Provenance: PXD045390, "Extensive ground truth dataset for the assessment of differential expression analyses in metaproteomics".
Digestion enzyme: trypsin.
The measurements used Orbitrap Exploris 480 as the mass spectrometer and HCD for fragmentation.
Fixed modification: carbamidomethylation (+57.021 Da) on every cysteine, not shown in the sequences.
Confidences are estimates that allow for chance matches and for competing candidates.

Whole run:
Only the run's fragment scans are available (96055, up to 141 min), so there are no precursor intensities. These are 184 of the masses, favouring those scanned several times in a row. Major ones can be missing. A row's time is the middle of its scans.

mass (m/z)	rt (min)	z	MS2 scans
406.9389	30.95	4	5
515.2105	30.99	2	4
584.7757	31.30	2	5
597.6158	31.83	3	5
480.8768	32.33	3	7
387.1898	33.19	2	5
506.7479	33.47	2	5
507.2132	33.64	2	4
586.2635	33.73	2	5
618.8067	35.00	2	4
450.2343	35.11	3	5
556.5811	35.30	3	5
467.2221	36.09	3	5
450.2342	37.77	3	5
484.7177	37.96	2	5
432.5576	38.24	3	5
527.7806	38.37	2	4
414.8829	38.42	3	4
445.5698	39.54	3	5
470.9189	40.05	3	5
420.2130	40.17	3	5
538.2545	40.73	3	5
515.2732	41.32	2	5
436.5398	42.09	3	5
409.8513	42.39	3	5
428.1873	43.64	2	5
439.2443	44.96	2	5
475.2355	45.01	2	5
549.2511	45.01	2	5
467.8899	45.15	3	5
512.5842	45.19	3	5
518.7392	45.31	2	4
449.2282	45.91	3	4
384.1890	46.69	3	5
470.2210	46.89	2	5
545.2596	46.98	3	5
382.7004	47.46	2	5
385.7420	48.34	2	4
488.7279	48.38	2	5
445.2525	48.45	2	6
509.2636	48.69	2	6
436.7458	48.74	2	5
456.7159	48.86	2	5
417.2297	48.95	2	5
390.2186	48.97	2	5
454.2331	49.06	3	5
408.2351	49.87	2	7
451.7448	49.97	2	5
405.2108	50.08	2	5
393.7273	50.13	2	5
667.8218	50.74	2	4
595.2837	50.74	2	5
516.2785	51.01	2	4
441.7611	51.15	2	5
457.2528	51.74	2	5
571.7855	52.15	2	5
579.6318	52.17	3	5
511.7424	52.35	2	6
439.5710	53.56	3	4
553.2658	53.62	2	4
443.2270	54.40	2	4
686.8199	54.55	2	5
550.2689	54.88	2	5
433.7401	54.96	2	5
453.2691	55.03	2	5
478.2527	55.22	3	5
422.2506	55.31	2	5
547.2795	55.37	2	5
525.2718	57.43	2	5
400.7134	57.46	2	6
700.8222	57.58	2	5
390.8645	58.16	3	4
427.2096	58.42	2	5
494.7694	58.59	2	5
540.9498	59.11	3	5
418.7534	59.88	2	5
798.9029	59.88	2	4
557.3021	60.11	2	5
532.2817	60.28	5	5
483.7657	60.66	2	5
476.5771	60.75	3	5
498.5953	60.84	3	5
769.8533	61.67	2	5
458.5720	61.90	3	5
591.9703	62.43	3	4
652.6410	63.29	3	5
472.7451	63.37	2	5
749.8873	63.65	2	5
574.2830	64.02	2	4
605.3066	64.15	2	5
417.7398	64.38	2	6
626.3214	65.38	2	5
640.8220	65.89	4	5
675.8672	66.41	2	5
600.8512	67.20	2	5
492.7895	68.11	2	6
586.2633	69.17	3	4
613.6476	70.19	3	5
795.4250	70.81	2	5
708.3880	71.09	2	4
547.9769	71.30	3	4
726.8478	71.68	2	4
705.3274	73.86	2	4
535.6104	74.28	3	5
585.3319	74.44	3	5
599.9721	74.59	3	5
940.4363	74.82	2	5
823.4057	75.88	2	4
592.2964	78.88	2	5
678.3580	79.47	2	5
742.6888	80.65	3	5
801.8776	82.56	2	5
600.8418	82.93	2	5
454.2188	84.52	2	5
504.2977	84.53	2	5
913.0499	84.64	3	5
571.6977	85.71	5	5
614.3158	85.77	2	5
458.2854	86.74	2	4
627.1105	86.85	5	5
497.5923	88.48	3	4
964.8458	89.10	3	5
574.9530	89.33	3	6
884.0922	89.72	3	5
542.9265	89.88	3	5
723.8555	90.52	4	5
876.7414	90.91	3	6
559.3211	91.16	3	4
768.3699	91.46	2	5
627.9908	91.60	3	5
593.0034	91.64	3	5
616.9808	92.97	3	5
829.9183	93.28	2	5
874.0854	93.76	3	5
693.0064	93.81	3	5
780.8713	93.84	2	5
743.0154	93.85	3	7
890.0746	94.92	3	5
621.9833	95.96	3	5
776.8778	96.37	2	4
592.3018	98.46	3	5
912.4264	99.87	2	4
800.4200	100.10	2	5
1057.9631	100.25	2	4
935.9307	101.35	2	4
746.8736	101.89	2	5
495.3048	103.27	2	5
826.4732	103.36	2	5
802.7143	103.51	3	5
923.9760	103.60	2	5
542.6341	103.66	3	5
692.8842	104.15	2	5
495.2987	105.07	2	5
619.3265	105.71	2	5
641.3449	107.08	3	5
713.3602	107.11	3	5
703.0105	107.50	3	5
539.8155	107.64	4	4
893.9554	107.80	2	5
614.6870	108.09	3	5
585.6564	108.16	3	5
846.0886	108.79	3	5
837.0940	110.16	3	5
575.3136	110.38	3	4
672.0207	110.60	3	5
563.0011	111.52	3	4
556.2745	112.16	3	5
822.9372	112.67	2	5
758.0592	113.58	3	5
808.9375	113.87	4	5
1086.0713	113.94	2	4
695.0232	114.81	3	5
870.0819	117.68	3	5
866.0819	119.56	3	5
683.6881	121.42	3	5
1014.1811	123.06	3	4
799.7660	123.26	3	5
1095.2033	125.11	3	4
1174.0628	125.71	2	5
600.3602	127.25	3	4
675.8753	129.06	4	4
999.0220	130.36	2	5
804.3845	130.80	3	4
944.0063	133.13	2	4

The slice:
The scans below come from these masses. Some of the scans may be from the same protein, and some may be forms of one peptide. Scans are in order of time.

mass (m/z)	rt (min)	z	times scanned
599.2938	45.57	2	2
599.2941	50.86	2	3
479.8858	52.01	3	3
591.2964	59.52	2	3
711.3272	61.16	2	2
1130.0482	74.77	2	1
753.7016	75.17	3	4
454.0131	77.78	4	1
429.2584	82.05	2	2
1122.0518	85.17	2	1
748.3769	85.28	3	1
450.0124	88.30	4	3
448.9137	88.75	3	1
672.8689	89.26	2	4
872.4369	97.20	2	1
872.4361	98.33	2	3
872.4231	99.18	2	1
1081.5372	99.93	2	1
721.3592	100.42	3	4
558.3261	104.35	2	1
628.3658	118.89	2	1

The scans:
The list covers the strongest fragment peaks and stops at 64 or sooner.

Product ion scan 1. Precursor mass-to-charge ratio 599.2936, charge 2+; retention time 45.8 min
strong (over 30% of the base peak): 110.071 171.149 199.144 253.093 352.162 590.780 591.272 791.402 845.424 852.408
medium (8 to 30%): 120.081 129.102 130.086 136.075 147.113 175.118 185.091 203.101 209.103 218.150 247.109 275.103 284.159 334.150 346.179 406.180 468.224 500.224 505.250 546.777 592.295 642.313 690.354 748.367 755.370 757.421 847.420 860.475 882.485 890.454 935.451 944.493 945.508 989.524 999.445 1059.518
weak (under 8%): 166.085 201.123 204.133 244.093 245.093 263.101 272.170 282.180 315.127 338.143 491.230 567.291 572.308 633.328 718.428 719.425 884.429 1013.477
Possible sequences: {"VVM[+15.9949]PYTASDAK": "99%"}
From: Pyruvate dehydrogenase E1 component subunit beta (pdhB, Q1MH33, Rhizobium johnstonii)
Labelled peaks: y1-18 (129.102), y1-17 (130.086), imm Y (136.075), y1 (147.113), a2 (171.149), b2 (199.144), y2-17 (201.123), y2 (218.150), b3-64 (282.180), b3 (346.179), y9-64^2+ (468.224), y9^2+ (500.224), prec-64^2+ (567.291), prec-17^2+ (590.780), y6 (592.295), y8 (852.408), y9-64 (935.451), y9 (999.445)

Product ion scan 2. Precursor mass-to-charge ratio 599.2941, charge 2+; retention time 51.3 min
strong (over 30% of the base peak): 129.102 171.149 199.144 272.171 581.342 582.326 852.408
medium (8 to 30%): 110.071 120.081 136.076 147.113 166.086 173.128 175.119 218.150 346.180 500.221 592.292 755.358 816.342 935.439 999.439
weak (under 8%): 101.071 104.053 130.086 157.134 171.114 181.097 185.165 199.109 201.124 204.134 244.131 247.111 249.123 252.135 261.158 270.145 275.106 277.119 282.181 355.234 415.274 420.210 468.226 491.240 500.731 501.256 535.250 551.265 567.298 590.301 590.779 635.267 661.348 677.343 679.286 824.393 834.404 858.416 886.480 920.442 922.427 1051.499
Same precursor as scan 1, but 6 min later. Recurring here: scan 1's b2, b3, y1, y2, y6, y8, y9 and y9^2+.
Possible sequences: {"VVM[+15.9949]PYTASDAK": "99%"}
From: Pyruvate dehydrogenase E1 component subunit beta (pdhB, Q1MH33, Rhizobium johnstonii)
Labelled peaks: imm M (104.053), y1-18 (129.102), y1-17 (130.086), imm Y (136.076), y1 (147.113), a2 (171.149), b2 (199.144), y2-17 (201.124), y2 (218.150), int(VM[+15.9949]) (247.111), b3-64 (282.181), b3 (346.180), y4 (420.210), y9-64^2+ (468.226), y5 (491.240), y9^2+ (500.221), prec-64^2+ (567.298), prec-17^2+ (590.779), y6 (592.292), int(PYTASD) (635.267), y7 (755.358), y8-18 (834.404), y8 (852.408), y9 (999.439)

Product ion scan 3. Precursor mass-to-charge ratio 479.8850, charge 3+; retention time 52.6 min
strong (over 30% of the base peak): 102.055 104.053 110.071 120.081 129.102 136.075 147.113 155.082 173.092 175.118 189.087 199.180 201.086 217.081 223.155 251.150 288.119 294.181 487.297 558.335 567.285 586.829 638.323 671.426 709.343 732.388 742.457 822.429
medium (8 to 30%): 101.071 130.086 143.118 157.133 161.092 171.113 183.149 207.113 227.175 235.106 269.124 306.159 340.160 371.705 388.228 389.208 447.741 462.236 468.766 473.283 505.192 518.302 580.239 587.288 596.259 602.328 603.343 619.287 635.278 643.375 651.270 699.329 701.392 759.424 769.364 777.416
Possible sequences: {"EALRDAMAEEM[+15.9949]R": "85%", "EALRDAM[+15.9949]AEEMR": "5%"}
Positional isomers that this scan does not fully resolve.
From: Pyruvate dehydrogenase E1 component subunit beta (pdhB, Q1MH33, Rhizobium johnstonii)
Labelled peaks (top candidate): a1 (102.055), imm M (104.053), a2 (173.092), y1 (175.118), b2 (201.086), b5-18 (567.285), y4 (580.239), y10-64^2+ (587.288), y10^2+ (619.287), b6-18 (638.323), y5 (651.270), b7-18 (769.364)

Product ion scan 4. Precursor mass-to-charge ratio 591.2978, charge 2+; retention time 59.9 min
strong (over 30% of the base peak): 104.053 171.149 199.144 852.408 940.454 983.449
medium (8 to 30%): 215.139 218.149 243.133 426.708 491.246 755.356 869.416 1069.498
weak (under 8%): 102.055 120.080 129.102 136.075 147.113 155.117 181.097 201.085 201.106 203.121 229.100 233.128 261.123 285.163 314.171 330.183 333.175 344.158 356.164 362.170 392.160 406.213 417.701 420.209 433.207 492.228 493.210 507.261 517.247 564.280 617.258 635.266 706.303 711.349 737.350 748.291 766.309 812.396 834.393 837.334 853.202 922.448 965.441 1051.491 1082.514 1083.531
Relative to scan 1, the neutral mass is about 15.99 Da lighter. Recurring here: that scan's b2, y1, y2 and y8. Shifted by that mass, divided by the ion's charge: scan 1's b3 to 330.183, y9 to 983.449, y9^2+ to 492.228.
Possible sequences: {"VVMPYTASDAK": "99%"}
From: Pyruvate dehydrogenase E1 component subunit beta (pdhB, Q1MH33, Rhizobium johnstonii)
Labelled peaks: imm M (104.053), y1-18 (129.102), imm Y (136.075), y1 (147.113), a2 (171.149), b2 (199.144), int(MP-28) (201.106), y2 (218.149), int(MP) (229.100), int(PY-28) (233.128), int(PY) (261.123), b3 (330.183), y3 (333.175), int(PYT-18) (344.158), int(PYT) (362.170), int(MPY) (392.160), y8-18^2+ (417.701), y4 (420.209), y8^2+ (426.708), int(PYTA) (433.207), y5 (491.246), y9^2+ (492.228), int(MPYT) (493.210), int(PYTASD) (635.266), y7-18 (737.350), y7 (755.356), y8-18 (834.393), y8 (852.408), y9-18 (965.441), y9 (983.449), y10 (1082.514)
Apparently also in the isolation window: IEAGTFGTCVK [z=2] - b2 (243.133), b3 (314.171), y3 (406.213), y4 (507.261), y5 (564.280), y6 (711.349), y7 (812.396), y8 (869.416), y9 (940.454), y10 (1069.498)

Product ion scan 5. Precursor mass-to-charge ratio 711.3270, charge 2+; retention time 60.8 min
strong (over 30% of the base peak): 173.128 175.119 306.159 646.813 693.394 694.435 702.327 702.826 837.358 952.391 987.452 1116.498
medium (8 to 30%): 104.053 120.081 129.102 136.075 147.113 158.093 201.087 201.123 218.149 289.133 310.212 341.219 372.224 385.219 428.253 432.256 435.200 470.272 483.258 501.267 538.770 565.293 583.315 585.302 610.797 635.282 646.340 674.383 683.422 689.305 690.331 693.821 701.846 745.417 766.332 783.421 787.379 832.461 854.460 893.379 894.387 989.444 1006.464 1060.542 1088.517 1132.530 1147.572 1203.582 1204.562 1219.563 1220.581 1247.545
Against scan 3, the neutral mass is about 15.99 Da lighter. Recurring here: that scan's b2 and y1. Shifted by that mass: scan 3's y5 to 635.282.
Possible sequences: {"EALRDAMAEEMR": "99%"}
From: Pyruvate dehydrogenase E1 component subunit beta (pdhB, Q1MH33, Rhizobium johnstonii)
Labelled peaks: imm M (104.053), y1-17 (158.093), y1 (175.119), b2 (201.087), y2-17 (289.133), y2 (306.159), int(LRD) (385.219), y3 (435.200), b4 (470.272), b5 (585.302), y5 (635.282), y11^2+ (646.813), prec-18^2+ (702.327), prec-18^2+ iso1 (702.826), y6 (766.332), b7 (787.379), y7 (837.358), y8 (952.391), b9 (987.452), b10 (1116.498), b11 (1247.545)
Apparently also in the isolation window: QM[+15.9949]SPMSAEATVVR [z=2] - y6 (674.383), y7 (745.417), y10 (1060.542), y11 (1147.572)

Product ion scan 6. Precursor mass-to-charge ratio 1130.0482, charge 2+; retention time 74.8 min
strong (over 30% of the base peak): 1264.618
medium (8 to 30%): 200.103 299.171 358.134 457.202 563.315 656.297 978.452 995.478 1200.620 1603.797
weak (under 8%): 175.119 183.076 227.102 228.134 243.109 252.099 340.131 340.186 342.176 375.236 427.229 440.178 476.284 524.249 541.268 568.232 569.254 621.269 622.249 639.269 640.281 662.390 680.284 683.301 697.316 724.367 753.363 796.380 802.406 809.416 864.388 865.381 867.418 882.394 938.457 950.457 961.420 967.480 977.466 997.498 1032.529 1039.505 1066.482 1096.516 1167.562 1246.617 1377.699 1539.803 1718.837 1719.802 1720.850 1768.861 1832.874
Possible sequences: {"AQVQNDPEIPAGTEM[+15.9949]VSTTVR": "99%"}
From: Pyruvate dehydrogenase E1 component subunit beta (pdhB, Q1MH33, Rhizobium johnstonii)
Labelled peaks: y1 (175.119), b2-17 (183.076), b2 (200.103), int(PE) (227.102), int(QV) (228.134), int(QN) (243.109), b3 (299.171), int(PEI) (340.186), int(VQN) (342.176), int(QND) (358.134), y3 (375.236), b4 (427.229), int(VQND) (457.202), y4 (476.284), b5-17 (524.249), b5 (541.268), y5 (563.315), b6-17 (639.269), b6 (656.297), y6 (662.390), b7 (753.363), y15^2+ (802.406), y7 (809.416), b8-18 (864.388), b8-17 (865.381), b8 (882.394), y8 (938.457), a9 (967.480), b9-18 (977.466), b9-17 (978.452), b9 (995.478), y10-64 (1032.529), y9 (1039.505), y10 (1096.516), y11 (1167.562), y12-64 (1200.620), y12-18 (1246.617), y12 (1264.618), y13 (1377.699), y15-64 (1539.803), y15 (1603.797), y16 (1718.837), y17-64 (1768.861), y17 (1832.874)

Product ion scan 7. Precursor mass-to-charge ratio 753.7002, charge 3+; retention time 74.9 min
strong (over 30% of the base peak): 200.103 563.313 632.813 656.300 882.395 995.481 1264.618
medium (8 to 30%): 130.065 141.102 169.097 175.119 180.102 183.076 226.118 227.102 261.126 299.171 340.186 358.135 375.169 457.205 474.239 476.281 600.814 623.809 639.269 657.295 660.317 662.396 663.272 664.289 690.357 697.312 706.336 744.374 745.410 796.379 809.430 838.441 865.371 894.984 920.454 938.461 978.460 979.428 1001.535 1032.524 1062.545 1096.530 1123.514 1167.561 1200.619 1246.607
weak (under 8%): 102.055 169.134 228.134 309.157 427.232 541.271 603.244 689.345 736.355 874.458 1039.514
The same neutral mass as scan 6, at another charge and at about the same time. Recurring here: that scan's y1, y4, y5, y8, y9, y10, y11 and y12.
Possible sequences: {"AQVQNDPEIPAGTEM[+15.9949]VSTTVR": "99%"}
From: Pyruvate dehydrogenase E1 component subunit beta (pdhB, Q1MH33, Rhizobium johnstonii)
Labelled peaks: imm E (102.055), int(PA-28) (141.102), int(PA) (169.097), y1 (175.119), b2-17 (183.076), b2 (200.103), int(PAG) (226.118), int(PE) (227.102), int(QV) (228.134), b3 (299.171), int(PEI) (340.186), int(QND) (358.135), b4 (427.232), int(VQND) (457.205), y4 (476.281), b5 (541.271), y5 (563.313), y12-64^2+ (600.814), int(PAGTEM[+15.9949]) (603.244), y12-18^2+ (623.809), y12^2+ (632.813), b6-17 (639.269), b6 (656.300), b8-17 (865.371), y8-64 (874.458), b8 (882.395), y8-18 (920.454), y8 (938.461), b9-17 (978.460), b9 (995.481), y9 (1039.514), y10 (1096.530), y11 (1167.561), y12-64 (1200.619), y12-18 (1246.607), y12 (1264.618)

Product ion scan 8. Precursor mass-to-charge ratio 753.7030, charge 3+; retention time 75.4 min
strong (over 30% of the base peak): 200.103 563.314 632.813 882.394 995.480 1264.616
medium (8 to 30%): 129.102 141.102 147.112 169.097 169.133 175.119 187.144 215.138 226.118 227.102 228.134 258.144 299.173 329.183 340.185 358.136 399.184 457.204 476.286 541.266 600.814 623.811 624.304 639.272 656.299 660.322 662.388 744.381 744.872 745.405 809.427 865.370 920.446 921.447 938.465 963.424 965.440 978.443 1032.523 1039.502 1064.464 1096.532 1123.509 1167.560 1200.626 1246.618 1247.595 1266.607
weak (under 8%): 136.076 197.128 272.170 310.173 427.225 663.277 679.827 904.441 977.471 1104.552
Same neutral mass as scan 6, in a different charge state. Shared peaks include that scan's y5, y6, y7, y8, y9, y10, y11 and y12.
Possible sequences: {"AQVQNDPEIPAGTEM[+15.9949]VSTTVR": "99%"}
From: Pyruvate dehydrogenase E1 component subunit beta (pdhB, Q1MH33, Rhizobium johnstonii)
Labelled peaks: int(PA-28) (141.102), int(PA) (169.097), y1 (175.119), b2 (200.103), int(PAG) (226.118), int(PE) (227.102), int(QV) (228.134), b3 (299.173), int(PEI) (340.185), int(QND) (358.136), b4 (427.225), int(VQND) (457.204), y4 (476.286), b5 (541.266), y5 (563.314), y12-64^2+ (600.814), y12-18^2+ (623.811), y12-17^2+ (624.304), y12^2+ (632.813), b6-17 (639.272), b6 (656.299), y6 (662.388), y14-18^2+ (744.872), y7 (809.427), b8-17 (865.370), b8 (882.394), y8-18 (920.446), y8-17 (921.447), y8 (938.465), b9-18 (977.471), b9-17 (978.443), b9 (995.480), y9 (1039.502), y10 (1096.532), y11 (1167.560), y12-64 (1200.626), y12-18 (1246.618), y12-17 (1247.595), y12 (1264.616)

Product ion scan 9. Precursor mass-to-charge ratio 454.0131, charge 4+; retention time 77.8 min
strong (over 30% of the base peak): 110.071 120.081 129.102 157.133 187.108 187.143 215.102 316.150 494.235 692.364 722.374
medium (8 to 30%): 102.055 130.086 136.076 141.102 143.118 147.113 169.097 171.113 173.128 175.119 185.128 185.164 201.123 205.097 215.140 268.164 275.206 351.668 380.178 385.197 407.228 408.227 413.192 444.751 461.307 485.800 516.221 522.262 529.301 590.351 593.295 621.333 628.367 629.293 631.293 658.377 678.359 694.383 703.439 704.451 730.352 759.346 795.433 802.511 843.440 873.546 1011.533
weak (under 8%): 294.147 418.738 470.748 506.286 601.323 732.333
Possible sequences: {"TIRPM[+15.9949]DLPAVIESVKK": "99%"}
From: Pyruvate dehydrogenase E1 component subunit beta (pdhB, Q1MH33, Rhizobium johnstonii)
Labelled peaks: imm E (102.055), y1-18 (129.102), y1-17 (130.086), y1 (147.113), a2 (187.143), b2 (215.140), int(PAV) (268.164), y2 (275.206), int(ESV) (316.150), y4 (461.307), b8^2+ (470.748), y9^2+ (485.800), int(RPM[+15.9949]D) (516.221), y5 (590.351), y6 (703.439), b6 (730.352), y7 (802.511), b7 (843.440), y8 (873.546), b9 (1011.533)

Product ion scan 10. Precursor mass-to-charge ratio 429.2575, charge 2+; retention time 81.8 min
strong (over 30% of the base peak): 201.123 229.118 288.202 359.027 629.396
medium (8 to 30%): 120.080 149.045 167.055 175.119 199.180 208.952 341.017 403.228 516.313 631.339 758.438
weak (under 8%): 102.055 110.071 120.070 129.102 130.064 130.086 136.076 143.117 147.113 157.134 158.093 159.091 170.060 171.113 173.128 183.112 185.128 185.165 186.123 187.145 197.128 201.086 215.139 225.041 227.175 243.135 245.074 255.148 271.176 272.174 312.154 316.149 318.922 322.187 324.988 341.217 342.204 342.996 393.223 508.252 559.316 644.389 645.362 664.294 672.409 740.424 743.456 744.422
Possible sequences: {"VELIDLR": "65%", "VELLDIR": "30%"}
Leucine and isoleucine cannot be told apart here.
From: Pyruvate dehydrogenase E1 component subunit beta (pdhB, Q1MH33, Rhizobium johnstonii)
Labelled peaks (top candidate): imm E (102.055), y1-17 (158.093), y1 (175.119), int(LI-28) (199.180), a2 (201.123), int(EL-28) (215.139), int(LI) (227.175), b2 (229.118), int(EL) (243.135), y2-17 (271.176), y2 (288.202), b3 (342.204), y3 (403.228), y4 (516.313), y5 (629.396), y6-18 (740.424), y6 (758.438)

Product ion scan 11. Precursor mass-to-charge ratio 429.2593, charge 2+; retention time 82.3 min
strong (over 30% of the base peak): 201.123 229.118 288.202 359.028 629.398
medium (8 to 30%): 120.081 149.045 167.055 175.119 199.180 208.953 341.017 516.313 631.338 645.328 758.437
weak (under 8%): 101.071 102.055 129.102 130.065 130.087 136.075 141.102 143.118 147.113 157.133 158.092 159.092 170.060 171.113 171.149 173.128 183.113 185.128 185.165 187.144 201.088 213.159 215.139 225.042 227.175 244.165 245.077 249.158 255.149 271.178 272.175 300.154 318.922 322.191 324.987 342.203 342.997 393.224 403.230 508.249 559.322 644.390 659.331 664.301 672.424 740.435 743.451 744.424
Possible sequences: {"VELIDLR": "65%", "VELLDIR": "30%"}
Leucine and isoleucine cannot be told apart here.
From: Pyruvate dehydrogenase E1 component subunit beta (pdhB, Q1MH33, Rhizobium johnstonii)
Labelled peaks (top candidate): imm E (102.055), y1-17 (158.092), y1 (175.119), a2 (201.123), b2 (229.118), y2-17 (271.178), y2 (288.202), b3 (342.203), y3 (403.230), y4 (516.313), y5 (629.398), y6-18 (740.435), y6 (758.437)

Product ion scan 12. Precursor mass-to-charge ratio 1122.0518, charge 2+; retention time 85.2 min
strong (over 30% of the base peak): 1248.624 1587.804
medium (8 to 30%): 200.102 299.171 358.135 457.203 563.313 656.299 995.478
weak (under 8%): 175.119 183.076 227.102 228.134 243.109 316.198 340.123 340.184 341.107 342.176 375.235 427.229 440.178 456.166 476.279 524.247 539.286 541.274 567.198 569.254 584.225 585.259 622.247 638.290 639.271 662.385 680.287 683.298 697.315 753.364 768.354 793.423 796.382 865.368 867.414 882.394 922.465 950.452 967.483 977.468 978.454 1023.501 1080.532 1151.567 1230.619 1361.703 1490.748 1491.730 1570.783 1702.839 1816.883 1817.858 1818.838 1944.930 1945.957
Compared with scan 7, the neutral mass is about 15.99 Da lighter. Recurring here: that scan's b4, b5, b6, b8, b9, y1, y4 and y5. Moved by the same mass: scan 7's y8 to 922.465, y10 to 1080.532, y11 to 1151.567, y12 to 1248.624.
Possible sequences: {"AQVQNDPEIPAGTEMVSTTVR": "99%"}
From: Pyruvate dehydrogenase E1 component subunit beta (pdhB, Q1MH33, Rhizobium johnstonii)
Labelled peaks: y1 (175.119), b2-17 (183.076), b2 (200.102), int(PE) (227.102), int(QV) (228.134), int(QN) (243.109), b3 (299.171), int(PEI) (340.184), int(VQN) (342.176), int(QND) (358.135), y3 (375.235), b4 (427.229), int(VQND) (457.203), y4 (476.279), b5-17 (524.247), b5 (541.274), y5 (563.313), b6-18 (638.290), b6-17 (639.271), b6 (656.299), y6 (662.385), y7 (793.423), b8-17 (865.368), b8 (882.394), y8 (922.465), a9 (967.483), b9-18 (977.468), b9-17 (978.454), b9 (995.478), y10 (1080.532), y11 (1151.567), y12-18 (1230.619), y12 (1248.624), y13 (1361.703), y14 (1490.748), y15-17 (1570.783), y15 (1587.804), y16 (1702.839), y17 (1816.883), y18 (1944.930)

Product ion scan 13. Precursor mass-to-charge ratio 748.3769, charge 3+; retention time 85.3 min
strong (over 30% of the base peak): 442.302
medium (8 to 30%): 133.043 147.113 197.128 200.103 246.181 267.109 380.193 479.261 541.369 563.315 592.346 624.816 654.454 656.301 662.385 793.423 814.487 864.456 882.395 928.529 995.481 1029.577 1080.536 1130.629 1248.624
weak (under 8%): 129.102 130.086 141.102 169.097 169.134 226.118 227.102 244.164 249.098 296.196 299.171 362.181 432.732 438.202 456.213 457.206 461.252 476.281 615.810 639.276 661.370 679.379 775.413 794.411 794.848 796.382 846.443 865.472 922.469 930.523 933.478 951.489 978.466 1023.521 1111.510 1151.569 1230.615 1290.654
The same neutral mass as scan 12, in a different charge state and at about the same time. The peaks in common include that scan's y4, y5, y6, y7, y8, y10, y11 and y12.
Possible sequences: {"AQVQNDPEIPAGTEMVSTTVR": "90%"}
From: Pyruvate dehydrogenase E1 component subunit beta (pdhB, Q1MH33, Rhizobium johnstonii)
Labelled peaks: b2 (200.103), int(PAG) (226.118), b3 (299.171), int(VQND) (457.206), y4 (476.281), y5 (563.315), y12-18^2+ (615.810), y12^2+ (624.816), b6-17 (639.276), b6 (656.301), y6 (662.385), y7-18 (775.413), y7 (793.423), y15^2+ (794.411), b8 (882.395), y8 (922.469), b9 (995.481), y9 (1023.521), y10 (1080.536), y11 (1151.569), y12-18 (1230.615), y12 (1248.624)
Apparently also in the isolation window: EHLVISNASCTTNCLVPVVK [z=3] - y1 (147.113), y2 (246.181), b2 (267.109), b3 (380.193), y4 (442.302), b4 (479.261), y5 (541.369), b5 (592.346), y6 (654.454), b6 (679.379), y7 (814.487), b8 (864.456), y8 (928.529), b9 (951.489), y9 (1029.577), y10 (1130.629), y11 (1290.654)

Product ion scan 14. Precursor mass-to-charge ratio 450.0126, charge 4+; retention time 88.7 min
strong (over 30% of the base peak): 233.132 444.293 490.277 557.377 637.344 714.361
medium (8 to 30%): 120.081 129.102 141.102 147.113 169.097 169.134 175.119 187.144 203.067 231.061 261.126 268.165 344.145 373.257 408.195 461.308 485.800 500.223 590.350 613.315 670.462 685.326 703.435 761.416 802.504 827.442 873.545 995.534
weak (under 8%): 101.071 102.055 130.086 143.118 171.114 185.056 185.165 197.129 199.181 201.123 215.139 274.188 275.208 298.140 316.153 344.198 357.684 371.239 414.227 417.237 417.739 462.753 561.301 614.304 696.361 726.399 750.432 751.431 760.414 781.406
Compared with scan 9, the neutral mass is about 16.00 Da lighter. Recurring here: scan 9's y1, y2, y4, y5, y6, y7, y8 and y9^2+. Moved by the same mass, divided by the ion's charge: that scan's b6 to 714.361, b7 to 827.442, b8^2+ to 462.753, b9 to 995.534.
Possible sequences: {"TIRPMDLPAVIESVKK": "99%"}
From: Pyruvate dehydrogenase E1 component subunit beta (pdhB, Q1MH33, Rhizobium johnstonii)
Labelled peaks: imm E (102.055), y1-18 (129.102), y1-17 (130.086), y1 (147.113), a2 (187.144), b2-18 (197.129), b2 (215.139), int(PAV) (268.165), y2 (275.208), int(ESV-18) (298.140), int(ESV) (316.153), b6^2+ (357.684), b3 (371.239), b7^2+ (414.227), y4 (461.308), b8^2+ (462.753), y9^2+ (485.800), y5 (590.350), y6 (703.435), b6 (714.361), y7 (802.504), b7 (827.442), y8 (873.545), b9 (995.534)
Apparently also in the isolation window: DDILAVVR [z=2] - y1 (175.119), b2 (231.061), y2 (274.188), b3 (344.145), y3 (373.257), y4 (444.293), y5 (557.377), y6 (670.462), b7 (726.399)

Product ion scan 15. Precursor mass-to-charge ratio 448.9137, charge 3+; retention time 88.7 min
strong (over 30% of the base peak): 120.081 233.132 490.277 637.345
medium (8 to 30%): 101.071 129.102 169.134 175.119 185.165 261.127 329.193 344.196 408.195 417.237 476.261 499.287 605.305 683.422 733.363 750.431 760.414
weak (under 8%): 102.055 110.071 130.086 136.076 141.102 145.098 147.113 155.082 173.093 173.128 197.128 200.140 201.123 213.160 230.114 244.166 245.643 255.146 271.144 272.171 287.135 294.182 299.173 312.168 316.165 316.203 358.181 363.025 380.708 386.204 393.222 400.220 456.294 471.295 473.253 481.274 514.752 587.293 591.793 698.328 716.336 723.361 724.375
Possible sequences: {"VTQGLLQEFGPR": "99%"}
From: Pyruvate dehydrogenase E1 component subunit beta (pdhB, Q1MH33, Rhizobium johnstonii)
Labelled peaks: imm Q (101.071), imm E (102.055), imm F (120.081), a2 (173.128), y1 (175.119), b2 (201.123), y2-17 (255.146), y2 (272.171), int(TQG) (287.135), int(QGL) (299.173), y3-17 (312.168), y3 (329.193), y6-18^2+ (358.181), b4 (386.204), int(TQGL) (400.220), a5 (471.295), y4 (476.261), b5-18 (481.274), b5 (499.287), y5-18 (587.293), y5 (605.305), y6-17 (716.336), y6 (733.363)
Apparently also in the isolation window: M[+15.9949]LFPFAR [z=2] - b2 (261.127), y3 (393.222), b3 (408.195), y4 (490.277), y5 (637.345), y6 (750.431)

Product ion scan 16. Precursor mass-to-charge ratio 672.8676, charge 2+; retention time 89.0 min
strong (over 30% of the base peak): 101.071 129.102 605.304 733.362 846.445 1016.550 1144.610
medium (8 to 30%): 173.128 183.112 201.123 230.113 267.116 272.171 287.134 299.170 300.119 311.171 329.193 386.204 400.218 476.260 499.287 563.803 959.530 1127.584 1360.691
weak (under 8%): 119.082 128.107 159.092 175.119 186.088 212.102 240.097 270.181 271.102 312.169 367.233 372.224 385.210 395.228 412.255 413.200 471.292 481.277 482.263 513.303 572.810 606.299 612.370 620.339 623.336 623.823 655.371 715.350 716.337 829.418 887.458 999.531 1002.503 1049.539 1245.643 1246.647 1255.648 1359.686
The same neutral mass as scan 15, at another charge and at about the same time. Recurring here: that scan's b4, b5, y1, y2, y3, y4, y5 and y6.
Possible sequences: {"VTQGLLQEFGPR": "99%"}
From: Pyruvate dehydrogenase E1 component subunit beta (pdhB, Q1MH33, Rhizobium johnstonii)
Labelled peaks: imm Q (101.071), a2 (173.128), y1 (175.119), b2-18 (183.112), int(QG) (186.088), b2 (201.123), int(TQ-18) (212.102), int(TQ) (230.113), y2 (272.171), int(TQG) (287.134), int(QGL) (299.170), b3-18 (311.171), y3-17 (312.169), y3 (329.193), b4 (386.204), int(TQGL) (400.218), int(QGLL) (412.255), a5 (471.292), y4 (476.260), b5-18 (481.277), b5-17 (482.263), b5 (499.287), y10-18^2+ (563.803), y10^2+ (572.810), y5 (605.304), b6 (612.370), y11^2+ (623.336), y6-18 (715.350), y6-17 (716.337), y6 (733.362), y7-17 (829.418), y7 (846.445), y8 (959.530), y10-17 (1127.584), y10 (1144.610)

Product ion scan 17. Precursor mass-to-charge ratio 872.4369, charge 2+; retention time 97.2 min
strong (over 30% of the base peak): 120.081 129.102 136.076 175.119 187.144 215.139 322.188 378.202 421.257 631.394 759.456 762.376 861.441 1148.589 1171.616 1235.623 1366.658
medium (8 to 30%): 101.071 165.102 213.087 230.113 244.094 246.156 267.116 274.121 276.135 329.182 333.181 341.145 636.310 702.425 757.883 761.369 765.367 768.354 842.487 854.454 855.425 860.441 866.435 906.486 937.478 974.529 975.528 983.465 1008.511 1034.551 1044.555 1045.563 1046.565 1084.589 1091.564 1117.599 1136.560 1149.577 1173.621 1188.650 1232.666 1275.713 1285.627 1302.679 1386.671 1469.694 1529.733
Possible sequences: {"TLYMSGGQM[+15.9949]GAPIVFR": "90%"}
From: Pyruvate dehydrogenase E1 component subunit beta (pdhB, Q1MH33, Rhizobium johnstonii)
Labelled peaks: imm Q (101.071), imm F (120.081), imm Y (136.076), y1 (175.119), a2 (187.144), b2 (215.139), y2 (322.188), b3 (378.202), y3 (421.257), y5 (631.394), y6 (702.425), y7 (759.456), y14^2+ (765.367), y8-64 (842.487), y8 (906.486), y9 (1034.551), y11-64 (1084.589), y10 (1091.564), y11 (1148.589), y12-64 (1171.616), y12 (1235.623), y13 (1366.658), y14 (1529.733)

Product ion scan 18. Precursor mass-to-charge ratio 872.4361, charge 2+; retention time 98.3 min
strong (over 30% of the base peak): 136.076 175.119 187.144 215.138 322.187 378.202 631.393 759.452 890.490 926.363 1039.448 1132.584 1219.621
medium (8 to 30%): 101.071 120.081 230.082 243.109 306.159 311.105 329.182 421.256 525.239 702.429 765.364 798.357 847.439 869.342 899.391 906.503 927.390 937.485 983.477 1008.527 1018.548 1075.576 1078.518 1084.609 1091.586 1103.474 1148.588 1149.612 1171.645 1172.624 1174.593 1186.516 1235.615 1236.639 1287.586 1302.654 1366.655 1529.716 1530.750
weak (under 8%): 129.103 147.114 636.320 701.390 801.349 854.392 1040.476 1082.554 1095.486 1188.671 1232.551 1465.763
The same precursor as scan 17. A modification may sit on another residue here, which would move the fragments between the two sites. The peaks in common include scan 17's y2, y3, y5, y6, y7, y13, y14 and y14^2+.
Possible sequences: {"TLYM[+15.9949]SGGQMGAPIVFR": "99%"}
From: Pyruvate dehydrogenase E1 component subunit beta (pdhB, Q1MH33, Rhizobium johnstonii)
Labelled peaks: imm Q (101.071), imm F (120.081), imm Y (136.076), y1 (175.119), a2 (187.144), b2 (215.138), int(GGQ) (243.109), int(YM[+15.9949]) (311.105), y2 (322.187), b3 (378.202), y3 (421.256), b4 (525.239), y5 (631.393), y6 (702.429), y7 (759.452), y14^2+ (765.364), y8 (890.490), y9 (1018.548), y10 (1075.576), y11 (1132.584), y12 (1219.621), y13-64 (1302.654), y13 (1366.655), y14 (1529.716)

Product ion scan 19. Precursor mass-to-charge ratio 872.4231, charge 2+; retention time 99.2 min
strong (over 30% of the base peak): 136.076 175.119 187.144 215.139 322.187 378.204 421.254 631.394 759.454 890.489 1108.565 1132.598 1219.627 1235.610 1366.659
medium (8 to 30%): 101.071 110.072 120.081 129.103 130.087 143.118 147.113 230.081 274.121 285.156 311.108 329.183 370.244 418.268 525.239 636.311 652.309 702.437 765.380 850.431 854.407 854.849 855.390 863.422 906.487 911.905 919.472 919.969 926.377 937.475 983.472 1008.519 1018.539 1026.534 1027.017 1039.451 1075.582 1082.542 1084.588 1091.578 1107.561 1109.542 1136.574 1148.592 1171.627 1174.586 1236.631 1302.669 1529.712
The same precursor as scan 18. Shared peaks include that scan's y8, y9, y10, y11, y12, y13, y14 and y14^2+.
Possible sequences: {"TLYM[+15.9949]SGGQMGAPIVFR": "90%"}
From: Pyruvate dehydrogenase E1 component subunit beta (pdhB, Q1MH33, Rhizobium johnstonii)
Labelled peaks: imm Q (101.071), imm F (120.081), imm Y (136.076), y1 (175.119), a2 (187.144), b2 (215.139), int(YM[+15.9949]) (311.108), y2 (322.187), b3 (378.204), y3 (421.254), b4 (525.239), y5 (631.394), y6 (702.437), y7 (759.454), y14^2+ (765.380), prec-18^2+ (863.422), y8 (890.489), y9 (1018.539), y10 (1075.582), y11 (1132.598), y12 (1219.627), y13-64 (1302.669), y13 (1366.659), y14 (1529.712)

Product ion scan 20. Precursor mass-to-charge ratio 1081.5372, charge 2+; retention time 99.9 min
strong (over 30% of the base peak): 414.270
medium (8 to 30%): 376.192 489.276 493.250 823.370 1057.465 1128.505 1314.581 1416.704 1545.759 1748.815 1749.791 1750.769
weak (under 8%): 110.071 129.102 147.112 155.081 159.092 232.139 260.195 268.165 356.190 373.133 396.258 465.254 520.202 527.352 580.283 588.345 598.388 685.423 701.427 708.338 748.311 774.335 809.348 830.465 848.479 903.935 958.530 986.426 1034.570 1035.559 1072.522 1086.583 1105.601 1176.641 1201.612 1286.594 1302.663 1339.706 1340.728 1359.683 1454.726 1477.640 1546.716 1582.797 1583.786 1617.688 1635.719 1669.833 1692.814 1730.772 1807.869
Possible sequences: {"VGAQHSQDYAAWYSAIPGLK": "99%"}
From: Pyruvate dehydrogenase E1 component subunit beta (pdhB, Q1MH33, Rhizobium johnstonii)
Labelled peaks: imm H (110.071), a2 (129.102), y1 (147.112), int(PG) (155.081), imm W (159.092), y2 (260.195), int(IPG) (268.165), b4 (356.190), y4-18 (396.258), y4 (414.270), a5 (465.254), b5 (493.250), y5 (527.352), b6 (580.283), y6 (598.388), y7 (685.423), b7 (708.338), b14-17^2+ (774.335), b15-18^2+ (809.348), b8 (823.370), y8-18 (830.465), y8 (848.479), y16^2+ (903.935), b9 (986.426), y9 (1034.570), b10 (1057.465), prec-18^2+ (1072.522), y10 (1105.601), b11 (1128.505), y11 (1176.641), a12 (1286.594), b12 (1314.581), y12 (1339.706), y13 (1454.726), b13 (1477.640), y14 (1582.797), b15-18 (1617.688), b15 (1635.719), y15 (1669.833), b16-18 (1730.772), b16 (1748.815)
Apparently also in the isolation window: VDGEAFEGGTDQGAELVLGSGR [z=2] - y2 (232.139), y4 (376.192), y5 (489.276), y6 (588.345), y7 (701.427), b7 (748.311), y10 (958.530), y11 (1086.583), y12 (1201.612), y13 (1302.663), y14 (1359.683), y15 (1416.704), y17 (1692.814)

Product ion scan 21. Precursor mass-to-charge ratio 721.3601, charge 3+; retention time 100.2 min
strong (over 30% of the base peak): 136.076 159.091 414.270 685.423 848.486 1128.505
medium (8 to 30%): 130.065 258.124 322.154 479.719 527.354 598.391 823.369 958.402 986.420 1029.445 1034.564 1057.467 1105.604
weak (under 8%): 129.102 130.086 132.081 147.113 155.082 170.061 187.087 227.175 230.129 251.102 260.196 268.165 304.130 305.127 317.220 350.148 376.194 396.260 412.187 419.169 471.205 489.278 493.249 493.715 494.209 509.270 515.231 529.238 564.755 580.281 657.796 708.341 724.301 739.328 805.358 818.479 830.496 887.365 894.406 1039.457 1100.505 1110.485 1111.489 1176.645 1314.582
Same neutral mass as scan 20, in a different charge state and at about the same time. The peaks in common include that scan's y4, y5, y6, y7, y8, y9, y10 and y11.
Possible sequences: {"VGAQHSQDYAAWYSAIPGLK": "99%"}
From: Pyruvate dehydrogenase E1 component subunit beta (pdhB, Q1MH33, Rhizobium johnstonii)
Labelled peaks: a2 (129.102), y1-17 (130.086), imm Y (136.076), y1 (147.113), int(PG) (155.082), imm W (159.091), int(AW-28) (230.129), int(YS) (251.102), int(AW) (258.124), y2 (260.196), int(IPG) (268.165), y3 (317.220), int(WY-28) (322.154), int(WY) (350.148), y4-18 (396.260), b8^2+ (412.187), y4 (414.270), b5 (493.249), b9^2+ (493.715), y9-17^2+ (509.270), y5 (527.354), b10^2+ (529.238), b11^2+ (564.755), b6 (580.281), y6 (598.391), b12^2+ (657.796), y7 (685.423), b7 (708.341), b13^2+ (739.328), b8-18 (805.358), b8 (823.369), y8 (848.486), y9 (1034.564), b10-18 (1039.457), b10 (1057.467), a11 (1100.505), y10 (1105.604), b11-18 (1110.485), b11-18 iso1 (1111.489), b11 (1128.505), y11 (1176.645), b12 (1314.582)

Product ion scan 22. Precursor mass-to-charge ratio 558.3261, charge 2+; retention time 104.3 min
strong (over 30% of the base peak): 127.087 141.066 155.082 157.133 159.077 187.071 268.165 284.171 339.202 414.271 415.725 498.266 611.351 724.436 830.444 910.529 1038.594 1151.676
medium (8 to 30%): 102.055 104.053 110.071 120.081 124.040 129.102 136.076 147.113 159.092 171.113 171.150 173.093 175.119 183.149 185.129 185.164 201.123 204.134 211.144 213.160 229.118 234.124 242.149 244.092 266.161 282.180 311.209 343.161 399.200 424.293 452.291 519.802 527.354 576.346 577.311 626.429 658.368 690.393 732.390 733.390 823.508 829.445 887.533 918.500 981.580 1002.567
Possible sequences: {"LDNFVLPIGK": "90%"}
From: Pyruvate dehydrogenase E1 component subunit beta (pdhB, Q1MH33, Rhizobium johnstonii)
Labelled peaks: imm F (120.081), y1-18 (129.102), y1 (147.113), a2 (201.123), y2 (204.134), b2 (229.118), b3 (343.161), y4 (414.271), y5 (527.354), y6 (626.429), y8 (887.533), y9 (1002.567)
Apparently also in the isolation window: GEGPLAIGASVLLVDHK [z=3] - b2 (187.071), b3 (244.092), y2 (284.171), y3 (399.200), y4 (498.266), y5 (611.351), y6 (724.436), y7 (823.508), y10 (1038.594), y11 (1151.676)

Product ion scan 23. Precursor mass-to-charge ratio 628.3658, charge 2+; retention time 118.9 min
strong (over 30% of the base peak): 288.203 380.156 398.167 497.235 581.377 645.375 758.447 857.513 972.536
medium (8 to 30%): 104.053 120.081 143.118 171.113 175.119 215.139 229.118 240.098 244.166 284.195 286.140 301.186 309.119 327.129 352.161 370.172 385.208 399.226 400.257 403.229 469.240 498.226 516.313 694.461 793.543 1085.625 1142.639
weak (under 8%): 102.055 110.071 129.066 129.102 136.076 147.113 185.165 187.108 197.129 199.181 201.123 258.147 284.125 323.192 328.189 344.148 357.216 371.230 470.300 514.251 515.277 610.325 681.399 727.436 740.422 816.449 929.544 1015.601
Possible sequences: {"LGIDVELIDLR": "50%", "IGIDVELIDLR": "50%"}
Leucine and isoleucine cannot be told apart here.
From: Pyruvate dehydrogenase E1 component subunit beta (pdhB, Q1MH33, Rhizobium johnstonii)
Labelled peaks (top candidate): imm E (102.055), a2 (143.118), b2 (171.113), y1 (175.119), b3 (284.195), int(GID) (286.140), y2 (288.203), int(IDV) (328.189), int(DVE) (344.148), a4 (371.230), int(GIDV) (385.208), b4 (399.226), y3 (403.229), y4 (516.313), b7 (740.422), y6 (758.447), y7 (857.513), y8 (972.536), y9 (1085.625), y10 (1142.639)

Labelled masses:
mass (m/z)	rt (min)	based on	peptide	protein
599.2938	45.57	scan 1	VVM[+15.9949]PYTASDAK	pdhB
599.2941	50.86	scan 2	VVM[+15.9949]PYTASDAK	pdhB
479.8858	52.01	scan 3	EALRDAMAEEM[+15.9949]R (site uncertain)	pdhB
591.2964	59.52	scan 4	VVMPYTASDAK	pdhB
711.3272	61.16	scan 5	EALRDAMAEEMR	pdhB
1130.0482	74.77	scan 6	AQVQNDPEIPAGTEM[+15.9949]VSTTVR	pdhB
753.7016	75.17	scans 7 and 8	AQVQNDPEIPAGTEM[+15.9949]VSTTVR	pdhB
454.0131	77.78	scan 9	TIRPM[+15.9949]DLPAVIESVKK	pdhB
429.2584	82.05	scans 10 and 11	VELIDLR (I or L uncertain)	pdhB
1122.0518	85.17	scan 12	AQVQNDPEIPAGTEMVSTTVR	pdhB
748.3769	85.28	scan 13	AQVQNDPEIPAGTEMVSTTVR	pdhB
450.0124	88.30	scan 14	TIRPMDLPAVIESVKK	pdhB
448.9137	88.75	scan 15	VTQGLLQEFGPR	pdhB
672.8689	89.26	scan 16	VTQGLLQEFGPR	pdhB
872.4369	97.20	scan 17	TLYMSGGQM[+15.9949]GAPIVFR	pdhB
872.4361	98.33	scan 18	TLYM[+15.9949]SGGQMGAPIVFR	pdhB
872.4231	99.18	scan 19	TLYM[+15.9949]SGGQMGAPIVFR	pdhB
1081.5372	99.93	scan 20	VGAQHSQDYAAWYSAIPGLK	pdhB
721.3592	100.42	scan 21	VGAQHSQDYAAWYSAIPGLK	pdhB
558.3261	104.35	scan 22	LDNFVLPIGK	pdhB
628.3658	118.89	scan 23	LGIDVELIDLR (I or L uncertain)	pdhB

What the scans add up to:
- Scans 1, 2, 3, 4, 5, 6, 7, 8, 9, 10, 11, 12, 13, 14, 15, 16, 17, 18, 19, 20, 21, 22 and 23: 10 peptides of Pyruvate dehydrogenase E1 component subunit beta (pdhB, Q1MH33, Rhizobium johnstonii). These scans cover residues 124-156, 177-188, 238-253, 262-292, 323-332 and 364-390 of its 463 residues.